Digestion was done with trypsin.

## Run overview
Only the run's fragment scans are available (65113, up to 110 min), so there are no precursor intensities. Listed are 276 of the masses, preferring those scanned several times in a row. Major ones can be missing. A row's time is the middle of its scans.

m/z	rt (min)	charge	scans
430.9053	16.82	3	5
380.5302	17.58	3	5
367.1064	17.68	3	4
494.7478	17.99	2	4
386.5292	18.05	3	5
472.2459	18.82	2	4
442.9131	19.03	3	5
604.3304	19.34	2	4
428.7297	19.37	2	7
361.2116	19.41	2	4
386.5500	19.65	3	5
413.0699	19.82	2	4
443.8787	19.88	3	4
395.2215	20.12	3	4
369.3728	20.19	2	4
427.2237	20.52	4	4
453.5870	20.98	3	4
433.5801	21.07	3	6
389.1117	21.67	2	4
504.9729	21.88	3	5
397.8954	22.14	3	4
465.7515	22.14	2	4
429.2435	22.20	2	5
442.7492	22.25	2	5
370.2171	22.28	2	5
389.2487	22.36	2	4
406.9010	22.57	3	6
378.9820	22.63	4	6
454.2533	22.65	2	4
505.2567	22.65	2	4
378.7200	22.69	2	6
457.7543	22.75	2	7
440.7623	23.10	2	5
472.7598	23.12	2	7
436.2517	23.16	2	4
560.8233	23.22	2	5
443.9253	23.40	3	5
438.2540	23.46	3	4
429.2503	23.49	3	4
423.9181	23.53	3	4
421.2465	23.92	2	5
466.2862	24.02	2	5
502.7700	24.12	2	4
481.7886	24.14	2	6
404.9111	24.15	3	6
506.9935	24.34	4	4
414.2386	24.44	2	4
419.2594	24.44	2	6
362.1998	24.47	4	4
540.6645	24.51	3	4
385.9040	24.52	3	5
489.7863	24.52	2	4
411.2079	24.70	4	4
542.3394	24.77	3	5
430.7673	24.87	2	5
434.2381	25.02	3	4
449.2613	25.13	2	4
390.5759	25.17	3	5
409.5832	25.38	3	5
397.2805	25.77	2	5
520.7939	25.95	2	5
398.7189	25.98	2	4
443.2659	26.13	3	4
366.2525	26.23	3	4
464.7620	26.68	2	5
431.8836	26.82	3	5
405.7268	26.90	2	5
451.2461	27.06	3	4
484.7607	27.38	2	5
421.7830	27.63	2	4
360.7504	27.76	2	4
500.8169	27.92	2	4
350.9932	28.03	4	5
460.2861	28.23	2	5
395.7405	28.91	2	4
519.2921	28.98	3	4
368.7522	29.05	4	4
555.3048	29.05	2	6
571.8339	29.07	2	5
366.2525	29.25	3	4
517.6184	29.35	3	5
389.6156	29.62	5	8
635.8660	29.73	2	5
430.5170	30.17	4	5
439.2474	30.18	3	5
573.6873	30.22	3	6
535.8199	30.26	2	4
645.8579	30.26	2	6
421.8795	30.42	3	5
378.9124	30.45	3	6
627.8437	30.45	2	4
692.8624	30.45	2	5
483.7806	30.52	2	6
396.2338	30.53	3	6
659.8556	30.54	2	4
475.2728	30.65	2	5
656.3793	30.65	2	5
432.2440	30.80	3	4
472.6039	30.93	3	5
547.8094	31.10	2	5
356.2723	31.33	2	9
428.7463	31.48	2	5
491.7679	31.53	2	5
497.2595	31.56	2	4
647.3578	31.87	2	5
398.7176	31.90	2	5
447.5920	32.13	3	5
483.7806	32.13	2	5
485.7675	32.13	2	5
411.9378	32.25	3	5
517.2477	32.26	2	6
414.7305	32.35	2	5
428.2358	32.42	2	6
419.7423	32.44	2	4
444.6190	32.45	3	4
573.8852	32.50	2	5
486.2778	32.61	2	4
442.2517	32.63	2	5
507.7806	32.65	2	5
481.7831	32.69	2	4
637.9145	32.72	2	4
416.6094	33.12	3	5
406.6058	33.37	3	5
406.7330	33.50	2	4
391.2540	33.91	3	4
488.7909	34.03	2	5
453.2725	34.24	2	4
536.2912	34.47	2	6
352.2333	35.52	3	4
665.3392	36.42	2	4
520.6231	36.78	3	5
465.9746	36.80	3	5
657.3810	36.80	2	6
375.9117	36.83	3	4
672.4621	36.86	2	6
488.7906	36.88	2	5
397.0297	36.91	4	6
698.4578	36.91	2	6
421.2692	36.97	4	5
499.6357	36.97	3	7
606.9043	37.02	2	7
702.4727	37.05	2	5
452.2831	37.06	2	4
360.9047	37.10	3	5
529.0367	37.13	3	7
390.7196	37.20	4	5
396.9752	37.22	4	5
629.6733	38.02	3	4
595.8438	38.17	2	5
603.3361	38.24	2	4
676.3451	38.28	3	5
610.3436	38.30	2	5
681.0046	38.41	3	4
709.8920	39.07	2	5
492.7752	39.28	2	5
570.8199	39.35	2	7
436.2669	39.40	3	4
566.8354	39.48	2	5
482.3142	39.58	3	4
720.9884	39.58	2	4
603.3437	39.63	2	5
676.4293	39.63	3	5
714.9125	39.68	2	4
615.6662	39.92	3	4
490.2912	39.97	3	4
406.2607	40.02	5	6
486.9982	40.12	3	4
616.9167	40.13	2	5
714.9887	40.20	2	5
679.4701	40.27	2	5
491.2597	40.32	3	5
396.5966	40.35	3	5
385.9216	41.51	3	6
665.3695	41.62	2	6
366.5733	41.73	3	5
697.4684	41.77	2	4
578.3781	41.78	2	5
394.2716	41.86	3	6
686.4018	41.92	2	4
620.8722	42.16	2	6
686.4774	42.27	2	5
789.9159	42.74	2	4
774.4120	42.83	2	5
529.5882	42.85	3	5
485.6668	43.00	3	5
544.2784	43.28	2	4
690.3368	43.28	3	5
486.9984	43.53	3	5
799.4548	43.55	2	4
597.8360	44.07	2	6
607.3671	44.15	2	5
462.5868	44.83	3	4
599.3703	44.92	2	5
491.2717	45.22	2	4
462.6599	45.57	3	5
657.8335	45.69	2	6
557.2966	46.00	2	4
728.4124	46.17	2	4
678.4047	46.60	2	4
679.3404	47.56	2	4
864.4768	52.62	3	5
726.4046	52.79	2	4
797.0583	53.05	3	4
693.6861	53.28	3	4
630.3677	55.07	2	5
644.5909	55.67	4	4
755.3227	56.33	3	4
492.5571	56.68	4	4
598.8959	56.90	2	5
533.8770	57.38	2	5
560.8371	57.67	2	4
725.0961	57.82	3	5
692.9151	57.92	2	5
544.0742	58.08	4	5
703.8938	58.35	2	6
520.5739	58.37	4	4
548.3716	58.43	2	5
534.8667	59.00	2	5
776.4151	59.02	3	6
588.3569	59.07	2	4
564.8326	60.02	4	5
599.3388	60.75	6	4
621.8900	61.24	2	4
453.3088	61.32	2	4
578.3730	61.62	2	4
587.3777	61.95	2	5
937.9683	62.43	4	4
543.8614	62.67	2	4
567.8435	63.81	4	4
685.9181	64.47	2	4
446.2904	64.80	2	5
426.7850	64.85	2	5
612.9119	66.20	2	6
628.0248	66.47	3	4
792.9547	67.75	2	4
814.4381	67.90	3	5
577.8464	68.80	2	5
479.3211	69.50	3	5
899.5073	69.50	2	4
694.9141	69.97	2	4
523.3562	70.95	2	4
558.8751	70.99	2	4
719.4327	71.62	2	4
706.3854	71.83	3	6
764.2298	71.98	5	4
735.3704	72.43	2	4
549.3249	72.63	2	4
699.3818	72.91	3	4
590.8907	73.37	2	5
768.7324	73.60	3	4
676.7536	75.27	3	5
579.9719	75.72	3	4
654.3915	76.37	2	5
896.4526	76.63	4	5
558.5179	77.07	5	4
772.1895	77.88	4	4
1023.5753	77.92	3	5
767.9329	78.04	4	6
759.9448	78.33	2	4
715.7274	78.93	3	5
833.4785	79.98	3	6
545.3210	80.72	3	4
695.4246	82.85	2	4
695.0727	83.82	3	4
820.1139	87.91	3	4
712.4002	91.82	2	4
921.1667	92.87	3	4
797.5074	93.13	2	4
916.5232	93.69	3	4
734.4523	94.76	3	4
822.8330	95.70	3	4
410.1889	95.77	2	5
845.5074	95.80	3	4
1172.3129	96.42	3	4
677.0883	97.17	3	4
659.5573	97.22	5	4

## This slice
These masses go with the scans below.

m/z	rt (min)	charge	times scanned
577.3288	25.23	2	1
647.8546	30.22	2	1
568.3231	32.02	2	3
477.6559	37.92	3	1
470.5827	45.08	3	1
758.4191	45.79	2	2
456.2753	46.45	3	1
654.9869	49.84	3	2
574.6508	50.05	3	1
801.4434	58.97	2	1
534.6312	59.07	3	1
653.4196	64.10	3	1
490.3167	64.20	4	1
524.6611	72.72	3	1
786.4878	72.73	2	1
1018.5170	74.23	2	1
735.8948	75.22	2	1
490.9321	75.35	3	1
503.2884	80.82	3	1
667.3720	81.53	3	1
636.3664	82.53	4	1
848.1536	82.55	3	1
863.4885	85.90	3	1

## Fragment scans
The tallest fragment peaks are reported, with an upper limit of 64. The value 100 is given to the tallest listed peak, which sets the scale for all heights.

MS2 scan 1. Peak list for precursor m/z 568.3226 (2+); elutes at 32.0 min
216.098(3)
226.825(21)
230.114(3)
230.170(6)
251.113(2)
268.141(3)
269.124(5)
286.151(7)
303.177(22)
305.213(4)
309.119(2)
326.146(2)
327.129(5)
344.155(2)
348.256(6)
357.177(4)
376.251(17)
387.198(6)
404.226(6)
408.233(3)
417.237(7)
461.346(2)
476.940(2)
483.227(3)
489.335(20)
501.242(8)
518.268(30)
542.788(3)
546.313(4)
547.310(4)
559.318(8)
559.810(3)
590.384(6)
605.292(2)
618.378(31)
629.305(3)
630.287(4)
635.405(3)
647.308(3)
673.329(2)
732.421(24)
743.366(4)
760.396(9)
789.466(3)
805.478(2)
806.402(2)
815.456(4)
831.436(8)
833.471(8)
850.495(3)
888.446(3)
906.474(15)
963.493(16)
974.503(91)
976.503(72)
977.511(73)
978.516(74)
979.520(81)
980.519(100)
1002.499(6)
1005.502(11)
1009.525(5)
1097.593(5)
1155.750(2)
Suggested sequence: (tmtpro)-ALENTQR
ID confidence: confident, 99%
Fragment annotation: 618.378 b(3), 518.268 y(4), 732.421 b(4), 303.177 y(2), 489.335 b(2), 376.251 b(1), 760.396 y(6), 833.471 b(5), 501.242 y(4)-NH3, 559.318 prec-H2O²⁺, 286.151 y(2)-NH3, 404.226 y(3), 348.256 a(1), 590.384 a(3), 387.198 y(3)-NH3, 630.287 y(5)-NH3, 743.366 y(6)-NH3, 815.456 b(5)-H2O, 357.177 int(LEN), 305.213 cleaved tag, 647.308 y(5), 559.810 prec-NH3²⁺, 629.305 y(5)-H2O, 326.146 int(NTQ-H2O), 344.155 int(NTQ), 805.478 a(5)

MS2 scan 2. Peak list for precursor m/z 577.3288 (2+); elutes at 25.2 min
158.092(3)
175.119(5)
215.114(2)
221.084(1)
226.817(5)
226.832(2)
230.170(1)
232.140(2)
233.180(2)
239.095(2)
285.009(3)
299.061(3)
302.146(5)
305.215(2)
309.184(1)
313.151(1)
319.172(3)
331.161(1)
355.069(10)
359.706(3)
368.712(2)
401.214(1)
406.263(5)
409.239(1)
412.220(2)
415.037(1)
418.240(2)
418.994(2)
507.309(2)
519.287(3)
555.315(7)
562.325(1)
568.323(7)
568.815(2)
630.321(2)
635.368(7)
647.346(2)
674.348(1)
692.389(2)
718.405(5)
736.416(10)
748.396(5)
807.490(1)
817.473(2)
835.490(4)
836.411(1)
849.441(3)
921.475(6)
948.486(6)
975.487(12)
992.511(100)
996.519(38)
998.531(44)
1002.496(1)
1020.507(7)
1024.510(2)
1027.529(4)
Suggested sequence: (tmtpro)-TTQTVSGR
ID confidence: confident, 99%
Fragment annotation: 736.416 b(4), 635.368 b(3), 568.323 prec-H2O²⁺, 748.396 y(7), 175.119 y(1), 302.146 y(3)-NH3, 718.405 b(4)-H2O, 406.263 b(1), 835.490 b(5), 158.092 y(1)-NH3, 319.172 y(3), 519.287 y(5), 418.240 y(4), 215.114 y(2)-NH3, 507.309 b(2), 647.346 y(6), 817.473 b(5)-H2O, 232.140 y(2), 568.815 prec-NH3²⁺, 305.215 cleaved tag, 630.321 y(6)-NH3, 313.151 int(TQT-H2O), 331.161 int(TQT), 807.490 a(5), 401.214 y(4)-NH3

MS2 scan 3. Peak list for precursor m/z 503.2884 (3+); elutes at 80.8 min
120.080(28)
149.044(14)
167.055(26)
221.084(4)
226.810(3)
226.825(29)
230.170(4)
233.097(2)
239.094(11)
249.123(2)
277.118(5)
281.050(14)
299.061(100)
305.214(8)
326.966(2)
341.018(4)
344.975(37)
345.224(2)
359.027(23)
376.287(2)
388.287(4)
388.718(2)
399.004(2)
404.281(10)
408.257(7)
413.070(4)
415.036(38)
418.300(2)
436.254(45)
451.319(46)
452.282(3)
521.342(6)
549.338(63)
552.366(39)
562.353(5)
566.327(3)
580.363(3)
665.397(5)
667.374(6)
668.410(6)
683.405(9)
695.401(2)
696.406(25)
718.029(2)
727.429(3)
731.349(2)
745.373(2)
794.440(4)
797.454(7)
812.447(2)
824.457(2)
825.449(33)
Suggested sequence: (tmtpro)-MIFEMTK(tmtpro)
ID confidence: confident, 99%
Fragment annotation: 549.338 b(2), 451.319 y(1), 436.254 b(1), 552.366 y(2), 825.449 b(4), 120.080 F immonium, 696.406 b(3), 683.405 y(3), 305.214 cleaved tag, 408.257 a(1), 797.454 a(4), 668.410 a(3), 521.342 a(2), 277.118 int(FE), 665.397 y(3)-H2O, 794.440 y(4)-H2O, 812.447 y(4), 249.123 int(FE-CO), 233.097 int(MT)

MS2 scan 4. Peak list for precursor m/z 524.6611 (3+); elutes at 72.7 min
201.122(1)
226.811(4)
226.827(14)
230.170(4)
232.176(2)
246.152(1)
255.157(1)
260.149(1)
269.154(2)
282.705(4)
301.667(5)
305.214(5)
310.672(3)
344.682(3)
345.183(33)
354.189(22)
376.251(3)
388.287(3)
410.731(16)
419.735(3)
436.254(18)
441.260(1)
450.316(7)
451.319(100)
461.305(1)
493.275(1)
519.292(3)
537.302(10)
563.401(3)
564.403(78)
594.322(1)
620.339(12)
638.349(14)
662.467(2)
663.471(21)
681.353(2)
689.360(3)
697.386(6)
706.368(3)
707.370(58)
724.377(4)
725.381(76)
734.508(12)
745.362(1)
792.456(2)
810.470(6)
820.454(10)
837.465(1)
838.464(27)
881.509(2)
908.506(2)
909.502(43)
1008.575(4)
Suggested sequence: (tmtpro)-MTTSLAVIK(tmtpro)
ID confidence: confident, 99%
Fragment annotation: 451.319 y(1), 564.403 y(2), 725.381 b(4), 707.370 b(4)-H2O, 909.502 b(6), 838.464 b(5), 663.471 y(3), 436.254 b(1), 638.349 b(3), 620.339 b(3)-H2O, 734.508 y(4), 537.302 b(2), 820.454 b(5)-H2O, 810.470 a(5), 697.386 a(4), 305.214 cleaved tag, 282.705 y(2)²⁺, 1008.575 b(7), 519.292 b(2)-H2O, 881.509 a(6), 201.122 int(SL)

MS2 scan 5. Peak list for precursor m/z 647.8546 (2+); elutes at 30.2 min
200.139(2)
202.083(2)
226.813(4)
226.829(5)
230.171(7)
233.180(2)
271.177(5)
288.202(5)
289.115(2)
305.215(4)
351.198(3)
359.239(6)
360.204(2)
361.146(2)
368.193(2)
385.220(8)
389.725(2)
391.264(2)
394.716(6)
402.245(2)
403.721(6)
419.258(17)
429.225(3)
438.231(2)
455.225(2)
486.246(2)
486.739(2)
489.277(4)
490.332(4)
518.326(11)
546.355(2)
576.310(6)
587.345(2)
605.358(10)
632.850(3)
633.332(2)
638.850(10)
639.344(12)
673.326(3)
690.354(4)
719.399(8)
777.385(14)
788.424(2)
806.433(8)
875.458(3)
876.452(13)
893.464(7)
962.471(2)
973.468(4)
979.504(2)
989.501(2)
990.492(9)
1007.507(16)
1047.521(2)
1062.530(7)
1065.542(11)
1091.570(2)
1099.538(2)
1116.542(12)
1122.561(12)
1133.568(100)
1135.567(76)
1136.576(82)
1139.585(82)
Suggested sequence: (tmtpro)-NVSNSSNIR
ID confidence: confident, 99%
Fragment annotation: 419.258 b(1), 1007.507 b(7), 777.385 y(7), 876.452 y(8), 639.344 prec-NH3²⁺, 518.326 b(2), 605.358 b(3), 638.850 prec-H2O²⁺, 719.399 b(4), 806.433 b(5), 385.220 y(3)-NH3, 893.464 b(6), 576.310 y(5), 288.202 y(2), 271.177 y(2)-NH3, 690.354 y(6), 489.277 y(4), 490.332 a(2), 305.215 cleaved tag, 673.326 y(6)-NH3, 875.458 b(6)-H2O, 402.245 y(3), 289.115 int(SNS), 788.424 b(5)-H2O, 989.501 b(7)-H2O, 587.345 b(3)-H2O, 391.264 a(1)

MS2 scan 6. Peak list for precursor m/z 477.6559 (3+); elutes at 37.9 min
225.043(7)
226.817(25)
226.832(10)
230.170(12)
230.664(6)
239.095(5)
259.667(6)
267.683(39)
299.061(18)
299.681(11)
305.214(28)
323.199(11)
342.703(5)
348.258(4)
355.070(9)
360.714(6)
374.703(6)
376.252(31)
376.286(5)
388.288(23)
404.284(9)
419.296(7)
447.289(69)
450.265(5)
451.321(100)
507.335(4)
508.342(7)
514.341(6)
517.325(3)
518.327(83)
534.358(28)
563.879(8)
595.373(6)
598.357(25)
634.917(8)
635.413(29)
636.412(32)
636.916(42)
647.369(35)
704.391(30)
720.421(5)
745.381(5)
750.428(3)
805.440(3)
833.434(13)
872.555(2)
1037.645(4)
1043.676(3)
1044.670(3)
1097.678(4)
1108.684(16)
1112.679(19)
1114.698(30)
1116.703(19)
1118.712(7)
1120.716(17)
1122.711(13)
Suggested sequence: not identified

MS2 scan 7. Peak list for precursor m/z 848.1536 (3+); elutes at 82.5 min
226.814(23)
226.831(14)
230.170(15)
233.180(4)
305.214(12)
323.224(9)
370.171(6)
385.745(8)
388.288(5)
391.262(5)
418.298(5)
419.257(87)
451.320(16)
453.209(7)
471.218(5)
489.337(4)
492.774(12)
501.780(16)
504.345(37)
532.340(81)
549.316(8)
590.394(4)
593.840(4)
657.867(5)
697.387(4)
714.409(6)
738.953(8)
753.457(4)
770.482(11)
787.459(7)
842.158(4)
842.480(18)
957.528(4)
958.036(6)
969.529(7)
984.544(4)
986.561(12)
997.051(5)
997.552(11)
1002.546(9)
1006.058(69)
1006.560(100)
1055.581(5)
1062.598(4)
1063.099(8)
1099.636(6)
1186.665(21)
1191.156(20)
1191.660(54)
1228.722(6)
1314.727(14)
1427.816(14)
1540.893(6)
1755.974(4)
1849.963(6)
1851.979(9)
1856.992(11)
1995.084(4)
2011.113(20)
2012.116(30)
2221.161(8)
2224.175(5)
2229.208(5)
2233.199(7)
Suggested sequence: (tmtpro)-NIPGTNTLLQSLSEYRK(tmtpro)
ID confidence: confident, 99%
Fragment annotation: 1006.560 y(15)²⁺ 13C, 419.257 b(1), 532.340 b(2), 1006.058 y(15)²⁺, 504.345 a(2), 2012.116 y(15) 13C, 1186.665 y(7), 2011.113 y(15), 842.480 prec-NH3³⁺, 451.320 y(1), 1314.727 y(8), 1427.816 y(9), 305.214 cleaved tag, 986.561 y(5), 770.482 y(3), 997.552 y(15)-NH3²⁺, 1002.546 b(7), 1063.099 y(16)²⁺ 13C, 385.745 y(3)²⁺, 787.459 b(5), 969.529 y(5)-NH3, 1099.636 y(6), 1540.893 y(10), 958.036 y(14)²⁺ 13C, 1228.722 b(9), 370.171 int(PGTN), 714.409 y(9)²⁺, 471.218 int(PGTNT), 391.262 a(1), 997.051 y(15)-H2O²⁺, 657.867 y(8)²⁺, 957.528 y(14)²⁺, 842.158 prec-H2O³⁺, 593.840 y(7)²⁺, 1755.974 y(12), 984.544 b(7)-H2O, 753.457 y(3)-NH3, 1062.598 y(16)²⁺, 590.394 y(2)-NH3

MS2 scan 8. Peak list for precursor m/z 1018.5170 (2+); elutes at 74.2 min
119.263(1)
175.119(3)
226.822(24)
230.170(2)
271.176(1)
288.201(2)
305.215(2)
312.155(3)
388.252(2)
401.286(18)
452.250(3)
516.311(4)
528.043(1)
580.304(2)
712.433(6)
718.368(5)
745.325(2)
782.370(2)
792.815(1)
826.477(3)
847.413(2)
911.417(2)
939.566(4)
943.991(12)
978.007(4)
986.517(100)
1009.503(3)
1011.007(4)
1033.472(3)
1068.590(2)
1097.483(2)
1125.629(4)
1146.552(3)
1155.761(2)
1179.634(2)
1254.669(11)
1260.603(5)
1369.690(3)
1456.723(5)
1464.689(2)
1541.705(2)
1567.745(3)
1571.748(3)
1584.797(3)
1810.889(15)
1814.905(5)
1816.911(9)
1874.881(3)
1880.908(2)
Suggested sequence: (tmtpro)-M(ox)QSDEGEINPVDILR
ID confidence: confident, 99%
Fragment annotation: 986.517 prec-CH4SO²⁺, 401.286 y(3), 1254.669 y(11), 712.433 y(6), 1260.603 b(9)-CH4SO, 718.368 b(4)-CH4SO, 1456.723 y(13), 1125.629 y(10), 939.566 y(8), 516.311 y(4), 1146.552 b(8)-CH4SO, 1369.690 y(12), 1033.472 b(7)-CH4SO, 826.477 y(7), 312.155 int(PVD), 452.250 b(1), 1571.748 b(12)-CH4SO, 175.119 y(1), 1567.745 y(14)-NH3, 1009.503 prec-H2O²⁺, 1584.797 y(14), 1097.483 b(7), 305.215 cleaved tag, 288.201 y(2), 911.417 b(5), 847.413 b(5)-CH4SO, 1068.590 y(9), 782.370 b(4), 580.304 b(2), 271.176 y(2)-NH3

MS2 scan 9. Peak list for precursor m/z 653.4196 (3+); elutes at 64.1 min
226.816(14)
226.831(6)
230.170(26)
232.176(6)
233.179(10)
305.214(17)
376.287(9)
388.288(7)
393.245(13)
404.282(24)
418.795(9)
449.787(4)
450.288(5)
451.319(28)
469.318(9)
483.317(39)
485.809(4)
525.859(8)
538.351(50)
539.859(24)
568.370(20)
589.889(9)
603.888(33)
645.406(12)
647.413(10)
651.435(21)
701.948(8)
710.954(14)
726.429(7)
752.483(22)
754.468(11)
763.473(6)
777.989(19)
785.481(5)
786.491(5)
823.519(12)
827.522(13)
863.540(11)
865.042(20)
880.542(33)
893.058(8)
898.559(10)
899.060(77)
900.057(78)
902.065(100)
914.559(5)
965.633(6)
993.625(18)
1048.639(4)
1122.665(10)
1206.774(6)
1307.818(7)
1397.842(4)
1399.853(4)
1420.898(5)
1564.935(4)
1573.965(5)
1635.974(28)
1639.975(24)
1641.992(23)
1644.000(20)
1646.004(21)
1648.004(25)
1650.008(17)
Suggested sequence: (tmtpro)-VK(tmtpro)ELGATLSK(tmtpro)
ID confidence: possible, 50%
Could also be: (tmtpro)-VK(tmtpro)EIGATLSK(tmtpro) [possible, 50%]
I/L variants: identical fragment masses.
Fragment annotation for the leading candidate: 538.351 y(2), 483.317 b(3)²⁺, 603.888 b(6)²⁺, 880.542 y(6), 451.319 y(1), 539.859 b(4)²⁺, 404.282 b(1), 752.483 y(4), 651.435 y(3), 568.370 b(5)²⁺, 777.989 y(9)²⁺, 993.625 y(7), 305.214 cleaved tag, 710.954 b(8)²⁺, 645.406 b(7)-H2O²⁺, 823.519 y(5), 754.468 b(9)²⁺, 1122.665 y(8), 647.413 prec-H2O³⁺, 418.795 b(2)²⁺, 376.287 a(1), 701.948 b(8)-H2O²⁺, 1307.818 b(7), 1206.774 b(6), 965.633 b(3), 1420.898 b(8)

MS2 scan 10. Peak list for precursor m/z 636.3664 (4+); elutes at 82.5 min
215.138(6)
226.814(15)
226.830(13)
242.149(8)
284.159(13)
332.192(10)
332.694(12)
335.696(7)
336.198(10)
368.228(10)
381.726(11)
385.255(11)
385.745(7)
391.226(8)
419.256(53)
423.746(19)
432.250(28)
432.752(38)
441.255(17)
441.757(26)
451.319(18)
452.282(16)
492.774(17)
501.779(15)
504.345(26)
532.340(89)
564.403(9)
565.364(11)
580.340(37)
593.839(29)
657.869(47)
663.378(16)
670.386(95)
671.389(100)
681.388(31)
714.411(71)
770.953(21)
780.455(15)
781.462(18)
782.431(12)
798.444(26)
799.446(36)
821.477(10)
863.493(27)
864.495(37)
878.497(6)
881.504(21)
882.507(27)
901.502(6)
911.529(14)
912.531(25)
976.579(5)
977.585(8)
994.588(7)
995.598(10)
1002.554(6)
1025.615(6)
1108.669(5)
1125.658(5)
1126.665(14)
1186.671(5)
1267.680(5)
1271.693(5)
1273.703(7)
The same neutral mass as scan 7, in a different charge state and at about the same time. Recurring here: scan 7's b(2), b(7), y(1), y(3)²⁺, y(7), y(7)²⁺, y(8)²⁺ and y(9)²⁺.
Suggested sequence: (tmtpro)-NIPGTNTLLQSLSEYRK(tmtpro)
ID confidence: confident, 99%
Fragment annotation: 532.340 b(2), 714.411 y(9)²⁺, 419.256 b(1), 657.869 y(8)²⁺, 593.839 y(7)²⁺, 504.345 a(2), 441.757 y(4)-NH3²⁺, 770.953 y(10)²⁺, 451.319 y(1), 821.477 y(11)²⁺, 385.745 y(3)²⁺, 1002.554 b(7), 901.502 b(6), 878.497 y(12)²⁺, 1186.671 y(7)

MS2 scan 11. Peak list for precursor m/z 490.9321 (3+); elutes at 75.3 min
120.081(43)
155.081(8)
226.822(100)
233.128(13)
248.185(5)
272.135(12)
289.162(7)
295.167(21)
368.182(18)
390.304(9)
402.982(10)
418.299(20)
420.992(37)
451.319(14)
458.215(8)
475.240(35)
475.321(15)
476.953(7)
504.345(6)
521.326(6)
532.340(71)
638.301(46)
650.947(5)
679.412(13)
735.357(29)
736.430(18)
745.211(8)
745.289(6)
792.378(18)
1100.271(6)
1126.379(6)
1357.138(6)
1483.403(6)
Suggested sequence: (tmtpro)-IGGFGPYWNR
ID confidence: confident, 99%
Fragment annotation: 532.340 b(3), 638.301 y(4), 120.081 F immonium, 475.240 y(3), 735.357 y(5), 418.299 b(1), 368.182 y(5)²⁺, 736.430 b(5), 792.378 y(6), 475.321 b(2), 679.412 b(4), 272.135 y(2)-NH3, 390.304 a(1), 155.081 int(GP), 458.215 y(3)-NH3, 289.162 y(2), 504.345 a(3)

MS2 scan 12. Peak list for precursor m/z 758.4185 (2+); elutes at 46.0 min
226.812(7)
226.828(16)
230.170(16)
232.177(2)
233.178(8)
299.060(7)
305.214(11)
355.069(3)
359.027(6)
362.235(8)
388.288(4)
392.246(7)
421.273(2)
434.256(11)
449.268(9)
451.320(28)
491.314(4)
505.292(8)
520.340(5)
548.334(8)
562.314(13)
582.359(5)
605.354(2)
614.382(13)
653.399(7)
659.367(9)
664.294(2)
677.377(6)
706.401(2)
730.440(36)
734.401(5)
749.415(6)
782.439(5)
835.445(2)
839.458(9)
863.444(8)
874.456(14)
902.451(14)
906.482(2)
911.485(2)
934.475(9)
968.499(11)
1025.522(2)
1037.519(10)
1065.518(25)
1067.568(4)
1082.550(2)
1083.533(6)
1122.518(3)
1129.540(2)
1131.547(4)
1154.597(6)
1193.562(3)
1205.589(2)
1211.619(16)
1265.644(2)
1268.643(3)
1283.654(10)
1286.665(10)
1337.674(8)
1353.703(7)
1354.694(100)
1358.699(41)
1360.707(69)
Suggested sequence: (tmtpro)-SVNEEAMK(tmtpro)
ID confidence: confident, 99%
Fragment annotation: 451.320 y(1), 1065.518 b(7), 305.214 cleaved tag, 1037.519 a(7), 934.475 b(6), 863.444 b(5), 392.246 b(1), 653.399 y(3), 749.415 prec-H2O²⁺, 734.401 b(4), 582.359 y(2), 782.439 y(4), 491.314 b(2), 706.401 a(4), 1025.522 y(6), 911.485 y(5), 906.482 a(6), 835.445 a(5), 605.354 b(3)

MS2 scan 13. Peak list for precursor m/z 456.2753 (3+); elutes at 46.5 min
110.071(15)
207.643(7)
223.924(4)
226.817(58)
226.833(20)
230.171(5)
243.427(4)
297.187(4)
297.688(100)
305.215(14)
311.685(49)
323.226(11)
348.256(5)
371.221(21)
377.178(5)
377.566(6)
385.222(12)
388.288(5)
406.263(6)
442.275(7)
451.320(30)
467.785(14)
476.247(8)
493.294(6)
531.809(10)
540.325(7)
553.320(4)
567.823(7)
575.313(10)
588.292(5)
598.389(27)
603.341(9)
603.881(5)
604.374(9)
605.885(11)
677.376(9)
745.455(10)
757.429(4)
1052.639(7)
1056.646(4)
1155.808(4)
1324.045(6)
Suggested sequence: unknown

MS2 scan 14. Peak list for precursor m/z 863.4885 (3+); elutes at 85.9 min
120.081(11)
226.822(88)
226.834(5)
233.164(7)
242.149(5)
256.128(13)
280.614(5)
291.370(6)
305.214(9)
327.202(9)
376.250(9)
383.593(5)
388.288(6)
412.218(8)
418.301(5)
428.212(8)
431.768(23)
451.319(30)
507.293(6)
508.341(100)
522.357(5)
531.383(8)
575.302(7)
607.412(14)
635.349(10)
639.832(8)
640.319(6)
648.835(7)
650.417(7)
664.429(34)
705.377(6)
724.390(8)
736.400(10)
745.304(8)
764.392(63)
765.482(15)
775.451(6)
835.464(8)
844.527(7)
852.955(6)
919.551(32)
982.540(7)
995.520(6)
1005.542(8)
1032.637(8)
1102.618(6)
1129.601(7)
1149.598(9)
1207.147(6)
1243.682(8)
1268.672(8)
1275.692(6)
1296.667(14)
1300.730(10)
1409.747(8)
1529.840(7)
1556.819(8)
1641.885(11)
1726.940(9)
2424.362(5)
Suggested sequence: AGLADPNRPIGSFLFLGPTGVGK(tmtpro)
ID confidence: confident, 99%
Fragment annotation: 508.341 y(2), 664.429 y(4), 919.551 y(7), 451.319 y(1), 431.768 y(6)²⁺, 765.482 y(5), 1296.667 b(13), 607.412 y(3), 256.128 int(GPT), 120.081 F immonium, 1149.598 b(12), 1726.940 b(17), 305.214 cleaved tag, 428.212 b(5), 639.832 b(13)-H2O²⁺, 1556.819 b(15), 1005.542 b(10), 1268.672 a(13), 1032.637 y(8), 412.218 int(PTGVG), 1409.747 b(14), 648.835 b(13)²⁺, 575.302 b(12)²⁺, 844.527 y(6)-H2O, 640.319 b(13)-NH3²⁺, 705.377 b(14)²⁺, 242.149 b(3)

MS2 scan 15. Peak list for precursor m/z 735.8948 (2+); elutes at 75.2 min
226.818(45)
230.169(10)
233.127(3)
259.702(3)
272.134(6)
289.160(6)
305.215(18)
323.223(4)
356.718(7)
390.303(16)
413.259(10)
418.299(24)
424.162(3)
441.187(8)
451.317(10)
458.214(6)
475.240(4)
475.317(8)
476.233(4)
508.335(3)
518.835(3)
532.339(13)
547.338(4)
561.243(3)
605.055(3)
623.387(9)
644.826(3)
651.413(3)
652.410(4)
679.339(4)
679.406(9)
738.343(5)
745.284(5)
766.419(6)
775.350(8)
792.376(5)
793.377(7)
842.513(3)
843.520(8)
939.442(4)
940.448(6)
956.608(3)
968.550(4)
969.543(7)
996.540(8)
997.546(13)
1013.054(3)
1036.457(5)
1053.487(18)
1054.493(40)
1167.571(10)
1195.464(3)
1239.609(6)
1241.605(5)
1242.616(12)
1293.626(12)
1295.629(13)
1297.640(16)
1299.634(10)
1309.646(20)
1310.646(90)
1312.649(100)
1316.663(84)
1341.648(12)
The same neutral mass as scan 11, in a different charge state and at about the same time. Recurring here: scan 11's b(1), b(2), b(3), b(4), y(2), y(3) and y(6).
Suggested sequence: (tmtpro)-IGGFGPYWNR
ID confidence: confident, 99%
Fragment annotation: 418.299 b(1), 305.215 cleaved tag, 1053.487 y(9), 390.303 a(1), 532.339 b(3), 679.406 b(4), 996.540 b(7), 475.317 b(2), 775.350 y(6)-NH3, 272.134 y(2)-NH3, 458.214 y(3)-NH3, 289.160 y(2), 792.376 y(6), 1036.457 y(9)-NH3, 475.240 y(3), 939.442 y(7), 968.550 a(7), 651.413 a(4)

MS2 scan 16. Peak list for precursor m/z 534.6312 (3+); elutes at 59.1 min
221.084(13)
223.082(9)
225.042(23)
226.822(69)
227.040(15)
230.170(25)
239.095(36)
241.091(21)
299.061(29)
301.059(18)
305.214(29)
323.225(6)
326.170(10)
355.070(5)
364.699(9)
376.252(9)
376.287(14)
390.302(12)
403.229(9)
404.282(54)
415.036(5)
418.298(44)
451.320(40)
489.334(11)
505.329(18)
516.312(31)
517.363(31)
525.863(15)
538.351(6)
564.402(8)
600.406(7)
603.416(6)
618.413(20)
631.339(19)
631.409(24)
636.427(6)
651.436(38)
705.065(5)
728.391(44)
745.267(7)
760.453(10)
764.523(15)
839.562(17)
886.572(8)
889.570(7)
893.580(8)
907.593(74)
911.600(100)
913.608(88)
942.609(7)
Suggested sequence: (tmtpro)-VLNENPDLVER
ID confidence: confident, 99%
Fragment annotation: 404.282 b(1), 728.391 y(6), 516.312 y(4), 517.363 b(2), 305.214 cleaved tag, 631.409 b(3), 631.339 y(5), 376.287 a(1), 326.170 int(PDL), 760.453 b(4), 364.699 y(6)²⁺, 403.229 y(3), 603.416 a(3)

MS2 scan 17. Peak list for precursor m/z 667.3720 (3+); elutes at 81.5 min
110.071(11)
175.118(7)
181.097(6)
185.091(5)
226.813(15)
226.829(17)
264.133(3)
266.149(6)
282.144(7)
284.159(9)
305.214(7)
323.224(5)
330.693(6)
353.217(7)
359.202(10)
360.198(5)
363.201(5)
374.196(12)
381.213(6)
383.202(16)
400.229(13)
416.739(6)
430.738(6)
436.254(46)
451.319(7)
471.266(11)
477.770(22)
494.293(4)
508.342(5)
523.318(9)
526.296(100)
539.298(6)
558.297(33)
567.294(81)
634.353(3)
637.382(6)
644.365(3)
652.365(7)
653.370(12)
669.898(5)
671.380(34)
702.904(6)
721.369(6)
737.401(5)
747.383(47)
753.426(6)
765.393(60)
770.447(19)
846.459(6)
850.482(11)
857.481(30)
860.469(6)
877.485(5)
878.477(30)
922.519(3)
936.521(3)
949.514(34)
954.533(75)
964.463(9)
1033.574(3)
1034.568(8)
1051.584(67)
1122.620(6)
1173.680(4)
Suggested sequence: (tmtpro)-MMPTLAPPSVLSAPQR
ID confidence: confident, 99%
Fragment annotation: 526.296 y(10)²⁺, 567.294 b(2), 954.533 y(9), 1051.584 y(10), 765.393 b(4), 747.383 b(4)-H2O, 436.254 b(1), 949.514 b(6), 671.380 y(6), 558.297 y(5), 878.477 b(5), 857.481 y(8), 477.770 y(9)²⁺, 770.447 y(7), 383.202 y(3)-NH3, 400.229 y(3), 653.370 y(6)-H2O, 471.266 y(4), 850.482 a(5), 284.159 int(PSV), 1034.568 y(10)-NH3, 282.144 int(PPS), 175.118 y(1), 305.214 cleaved tag, 860.469 b(5)-H2O, 539.298 a(2), 266.149 int(APP), 381.213 int(PPSV), 753.426 y(7)-NH3, 1122.620 y(11), 185.091 int(PS), 737.401 a(4), 494.293 int(PPSVL), 936.521 y(9)-H2O, 264.133 int(PPS-H2O), 1033.574 y(10)-H2O

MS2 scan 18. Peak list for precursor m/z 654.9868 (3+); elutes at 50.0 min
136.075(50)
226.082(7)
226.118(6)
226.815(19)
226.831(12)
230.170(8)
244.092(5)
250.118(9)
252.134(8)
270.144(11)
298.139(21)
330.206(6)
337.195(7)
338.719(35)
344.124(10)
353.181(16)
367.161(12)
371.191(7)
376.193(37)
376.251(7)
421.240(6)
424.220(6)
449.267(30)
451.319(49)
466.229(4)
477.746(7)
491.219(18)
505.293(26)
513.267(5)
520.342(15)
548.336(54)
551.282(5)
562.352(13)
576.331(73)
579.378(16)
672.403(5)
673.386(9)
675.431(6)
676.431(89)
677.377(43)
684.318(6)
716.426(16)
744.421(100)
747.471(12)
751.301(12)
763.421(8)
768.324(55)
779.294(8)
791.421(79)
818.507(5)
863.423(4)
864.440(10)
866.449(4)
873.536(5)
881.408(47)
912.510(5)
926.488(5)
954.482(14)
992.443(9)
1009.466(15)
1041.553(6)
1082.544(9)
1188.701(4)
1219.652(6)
Suggested sequence: (tmtpro)-SGVENYQINYDSNR
ID confidence: confident, 99%
Fragment annotation: 791.421 b(5), 768.324 y(6), 548.336 b(3), 136.075 Y immonium, 881.408 y(7), 677.377 b(4), 376.193 y(3), 449.267 b(2), 491.219 y(4), 1009.466 y(8), 520.342 a(3), 954.482 b(6), 751.301 y(6)-NH3, 992.443 y(8)-NH3, 1082.544 b(7), 763.421 a(5), 226.082 int(EN-H2O), 926.488 a(6), 244.092 int(EN)

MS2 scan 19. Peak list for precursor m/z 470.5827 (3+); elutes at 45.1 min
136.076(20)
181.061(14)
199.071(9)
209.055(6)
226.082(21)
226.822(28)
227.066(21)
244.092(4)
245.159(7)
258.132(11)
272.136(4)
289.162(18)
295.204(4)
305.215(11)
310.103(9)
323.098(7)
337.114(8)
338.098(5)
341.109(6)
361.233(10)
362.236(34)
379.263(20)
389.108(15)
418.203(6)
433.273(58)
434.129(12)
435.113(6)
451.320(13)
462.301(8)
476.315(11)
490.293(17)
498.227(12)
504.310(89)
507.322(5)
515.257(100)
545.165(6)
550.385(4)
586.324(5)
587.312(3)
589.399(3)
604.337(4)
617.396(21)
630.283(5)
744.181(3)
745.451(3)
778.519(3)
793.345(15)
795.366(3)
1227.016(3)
Suggested sequence: (tmtpro)-QAIYDPENR
ID confidence: confident, 99%
Fragment annotation: 515.257 y(4), 504.310 b(2), 433.273 b(1), 617.396 b(3), 226.082 int(EN-H2O), 136.076 Y immonium, 289.162 y(2), 793.345 y(6), 498.227 y(4)-NH3, 258.132 y(4)²⁺, 305.215 cleaved tag, 476.315 a(2), 418.203 y(3), 630.283 y(5), 272.136 y(2)-NH3, 244.092 int(EN), 589.399 a(3)

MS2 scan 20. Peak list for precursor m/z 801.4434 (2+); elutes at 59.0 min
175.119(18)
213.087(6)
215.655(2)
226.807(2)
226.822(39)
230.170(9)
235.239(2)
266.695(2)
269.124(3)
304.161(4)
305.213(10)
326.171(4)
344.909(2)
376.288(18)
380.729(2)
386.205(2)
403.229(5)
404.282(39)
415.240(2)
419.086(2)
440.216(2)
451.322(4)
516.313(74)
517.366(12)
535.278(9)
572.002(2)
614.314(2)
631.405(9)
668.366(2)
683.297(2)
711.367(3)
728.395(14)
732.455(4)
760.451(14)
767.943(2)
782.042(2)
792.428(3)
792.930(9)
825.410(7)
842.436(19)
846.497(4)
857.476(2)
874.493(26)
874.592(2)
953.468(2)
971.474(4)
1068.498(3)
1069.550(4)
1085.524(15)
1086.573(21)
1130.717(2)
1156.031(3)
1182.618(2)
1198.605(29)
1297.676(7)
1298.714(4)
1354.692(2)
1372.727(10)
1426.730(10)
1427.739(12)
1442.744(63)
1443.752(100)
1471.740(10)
Same neutral mass as scan 16, in a different charge state and at about the same time. Recurring here: that scan's b(1), b(2), b(3), b(4), y(3), y(4) and y(6).
Suggested sequence: (tmtpro)-VLNENPDLVER
ID confidence: confident, 99%
Fragment annotation: 516.313 y(4), 404.282 b(1), 1198.605 y(10), 874.493 b(5), 1086.573 b(7), 842.436 y(7), 376.288 a(1), 175.119 y(1), 1085.524 y(9), 728.395 y(6), 760.451 b(4), 517.366 b(2), 305.213 cleaved tag, 792.930 prec-NH3²⁺, 631.405 b(3), 825.410 y(7)-NH3, 213.087 int(PD), 403.229 y(3), 971.474 y(8), 732.455 a(4), 846.497 a(5), 1069.550 b(7)-NH3, 1298.714 b(9), 304.161 y(2), 326.171 int(PDL), 711.367 y(6)-NH3, 1068.498 y(9)-NH3, 386.205 y(3)-NH3, 614.314 y(5)-NH3, 440.216 int(NPDL), 953.468 y(8)-H2O

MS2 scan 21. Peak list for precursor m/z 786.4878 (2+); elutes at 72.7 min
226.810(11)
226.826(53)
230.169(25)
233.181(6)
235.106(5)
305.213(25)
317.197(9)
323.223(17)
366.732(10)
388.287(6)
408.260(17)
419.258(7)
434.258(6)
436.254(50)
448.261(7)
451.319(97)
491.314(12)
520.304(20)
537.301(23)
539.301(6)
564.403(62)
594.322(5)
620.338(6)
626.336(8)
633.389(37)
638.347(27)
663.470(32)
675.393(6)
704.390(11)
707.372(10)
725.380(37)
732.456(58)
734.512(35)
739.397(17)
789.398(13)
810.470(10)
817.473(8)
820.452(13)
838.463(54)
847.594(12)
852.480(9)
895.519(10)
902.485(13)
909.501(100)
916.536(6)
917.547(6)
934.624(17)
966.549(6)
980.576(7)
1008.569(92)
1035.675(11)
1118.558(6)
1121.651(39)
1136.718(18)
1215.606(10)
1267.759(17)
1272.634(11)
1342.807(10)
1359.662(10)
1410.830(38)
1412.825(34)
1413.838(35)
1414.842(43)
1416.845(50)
Same neutral mass as scan 4, in a different charge state and at about the same time. Shared peaks include scan 4's b(4), b(5), b(6), b(7), y(1), y(2), y(3) and y(4).
Suggested sequence: (tmtpro)-MTTSLAVIK(tmtpro)
ID confidence: confident, 99%
Fragment annotation: 909.501 b(6), 451.319 y(1), 1008.569 b(7), 564.403 y(2), 838.463 b(5), 436.254 b(1), 1121.651 b(8), 725.380 b(4), 734.512 y(4), 663.470 y(3), 638.347 b(3), 305.213 cleaved tag, 537.301 b(2), 1136.718 y(8), 934.624 y(6), 408.260 a(1), 820.452 b(5)-H2O, 847.594 y(5), 1035.675 y(7), 810.470 a(5), 707.372 b(4)-H2O, 980.576 a(7), 620.338 b(3)-H2O
Probable co-eluting peptide: (tmtpro)-SVM(ox)TLFSGPTDIYSHQVR, charge 3, m/z 786.74; its peaks: 491.314 b(2), 539.301 y(4), 626.336 y(5), 739.397 b(4), 789.398 y(6), 852.480 b(5), 902.485 y(7), 1118.558 y(9), 1215.606 y(10), 1272.634 y(11), 1359.662 y(12)

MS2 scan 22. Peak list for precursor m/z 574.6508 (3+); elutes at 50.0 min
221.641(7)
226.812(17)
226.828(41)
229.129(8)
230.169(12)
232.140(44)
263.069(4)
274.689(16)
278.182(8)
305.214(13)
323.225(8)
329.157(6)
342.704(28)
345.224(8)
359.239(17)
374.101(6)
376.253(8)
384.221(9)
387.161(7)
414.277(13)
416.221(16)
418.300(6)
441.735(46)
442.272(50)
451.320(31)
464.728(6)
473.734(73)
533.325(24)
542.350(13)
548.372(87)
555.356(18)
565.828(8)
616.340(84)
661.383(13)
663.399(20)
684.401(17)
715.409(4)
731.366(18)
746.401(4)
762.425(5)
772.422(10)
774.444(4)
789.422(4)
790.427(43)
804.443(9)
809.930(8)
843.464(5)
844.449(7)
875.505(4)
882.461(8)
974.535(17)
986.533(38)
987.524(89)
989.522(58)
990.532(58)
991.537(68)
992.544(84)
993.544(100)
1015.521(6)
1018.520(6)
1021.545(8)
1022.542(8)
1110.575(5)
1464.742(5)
Suggested sequence: (tmtpro)-HLEM(ox)DIDPK(tmtpro)
ID confidence: confident, 99%
Fragment annotation: 548.372 y(2), 473.734 b(5)²⁺, 442.272 b(1), 451.320 y(1), 342.704 b(3)²⁺, 663.399 y(3), 555.356 b(2), 684.401 b(3), 416.221 b(4)²⁺, 274.689 y(2)²⁺, 414.277 a(1), 305.214 cleaved tag, 278.182 b(2)²⁺, 882.461 b(5)-CH4SO, 221.641 b(1)²⁺, 464.728 b(5)-H2O²⁺, 1110.575 b(7)-CH4SO

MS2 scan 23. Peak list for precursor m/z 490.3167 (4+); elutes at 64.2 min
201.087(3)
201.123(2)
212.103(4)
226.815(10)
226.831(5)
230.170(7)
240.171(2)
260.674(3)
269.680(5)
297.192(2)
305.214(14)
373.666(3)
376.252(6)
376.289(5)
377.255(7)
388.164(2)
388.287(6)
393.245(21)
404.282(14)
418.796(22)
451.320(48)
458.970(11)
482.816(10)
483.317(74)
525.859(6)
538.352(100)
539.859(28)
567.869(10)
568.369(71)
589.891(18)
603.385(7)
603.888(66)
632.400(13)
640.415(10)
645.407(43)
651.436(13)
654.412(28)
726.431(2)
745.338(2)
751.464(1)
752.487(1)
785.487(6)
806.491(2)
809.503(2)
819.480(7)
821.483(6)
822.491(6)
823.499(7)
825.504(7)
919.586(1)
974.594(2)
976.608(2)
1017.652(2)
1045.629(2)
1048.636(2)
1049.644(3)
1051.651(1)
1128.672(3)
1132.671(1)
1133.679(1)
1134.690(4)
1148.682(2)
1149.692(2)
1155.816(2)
Suggested sequence: (tmtpro)-VK(tmtpro)ELGATLSK(tmtpro)
ID confidence: possible, 50%
Could also be: (tmtpro)-VK(tmtpro)EIGATLSK(tmtpro) [possible, 50%]
I/L variants: identical fragment masses.
Fragment annotation for the leading candidate: 538.352 y(2), 483.317 b(3)²⁺, 568.369 b(5)²⁺, 603.888 b(6)²⁺, 451.320 y(1), 645.407 b(7)-H2O²⁺, 654.412 b(7)²⁺, 539.859 b(4)²⁺, 418.796 b(2)²⁺, 404.282 b(1), 305.214 cleaved tag, 651.436 y(3), 269.680 y(2)²⁺, 376.289 a(1), 260.674 y(2)-H2O²⁺, 976.608 y(7)-NH3, 201.123 int(LS), 806.491 y(5)-NH3, 752.487 y(4)

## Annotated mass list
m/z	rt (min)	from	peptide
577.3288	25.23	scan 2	(tmtpro)-TTQTVSGR
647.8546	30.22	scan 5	(tmtpro)-NVSNSSNIR
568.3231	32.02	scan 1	(tmtpro)-ALENTQR
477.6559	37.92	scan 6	no label
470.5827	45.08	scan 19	(tmtpro)-QAIYDPENR
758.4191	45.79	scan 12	(tmtpro)-SVNEEAMK(tmtpro)
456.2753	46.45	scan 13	no label
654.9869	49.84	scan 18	(tmtpro)-SGVENYQINYDSNR
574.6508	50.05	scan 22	(tmtpro)-HLEM(ox)DIDPK(tmtpro)
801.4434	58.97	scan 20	(tmtpro)-VLNENPDLVER
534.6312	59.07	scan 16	(tmtpro)-VLNENPDLVER
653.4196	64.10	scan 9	(tmtpro)-VK(tmtpro)ELGATLSK(tmtpro) (I or L uncertain)
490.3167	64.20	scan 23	(tmtpro)-VK(tmtpro)ELGATLSK(tmtpro) (I or L uncertain)
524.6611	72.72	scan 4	(tmtpro)-MTTSLAVIK(tmtpro)
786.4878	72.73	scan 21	(tmtpro)-MTTSLAVIK(tmtpro)
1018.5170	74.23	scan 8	(tmtpro)-M(ox)QSDEGEINPVDILR
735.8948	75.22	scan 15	(tmtpro)-IGGFGPYWNR
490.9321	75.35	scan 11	(tmtpro)-IGGFGPYWNR
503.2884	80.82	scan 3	(tmtpro)-MIFEMTK(tmtpro)
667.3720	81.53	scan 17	(tmtpro)-MMPTLAPPSVLSAPQR
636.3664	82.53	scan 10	(tmtpro)-NIPGTNTLLQSLSEYRK(tmtpro)
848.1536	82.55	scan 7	(tmtpro)-NIPGTNTLLQSLSEYRK(tmtpro)
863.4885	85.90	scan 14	AGLADPNRPIGSFLFLGPTGVGK(tmtpro)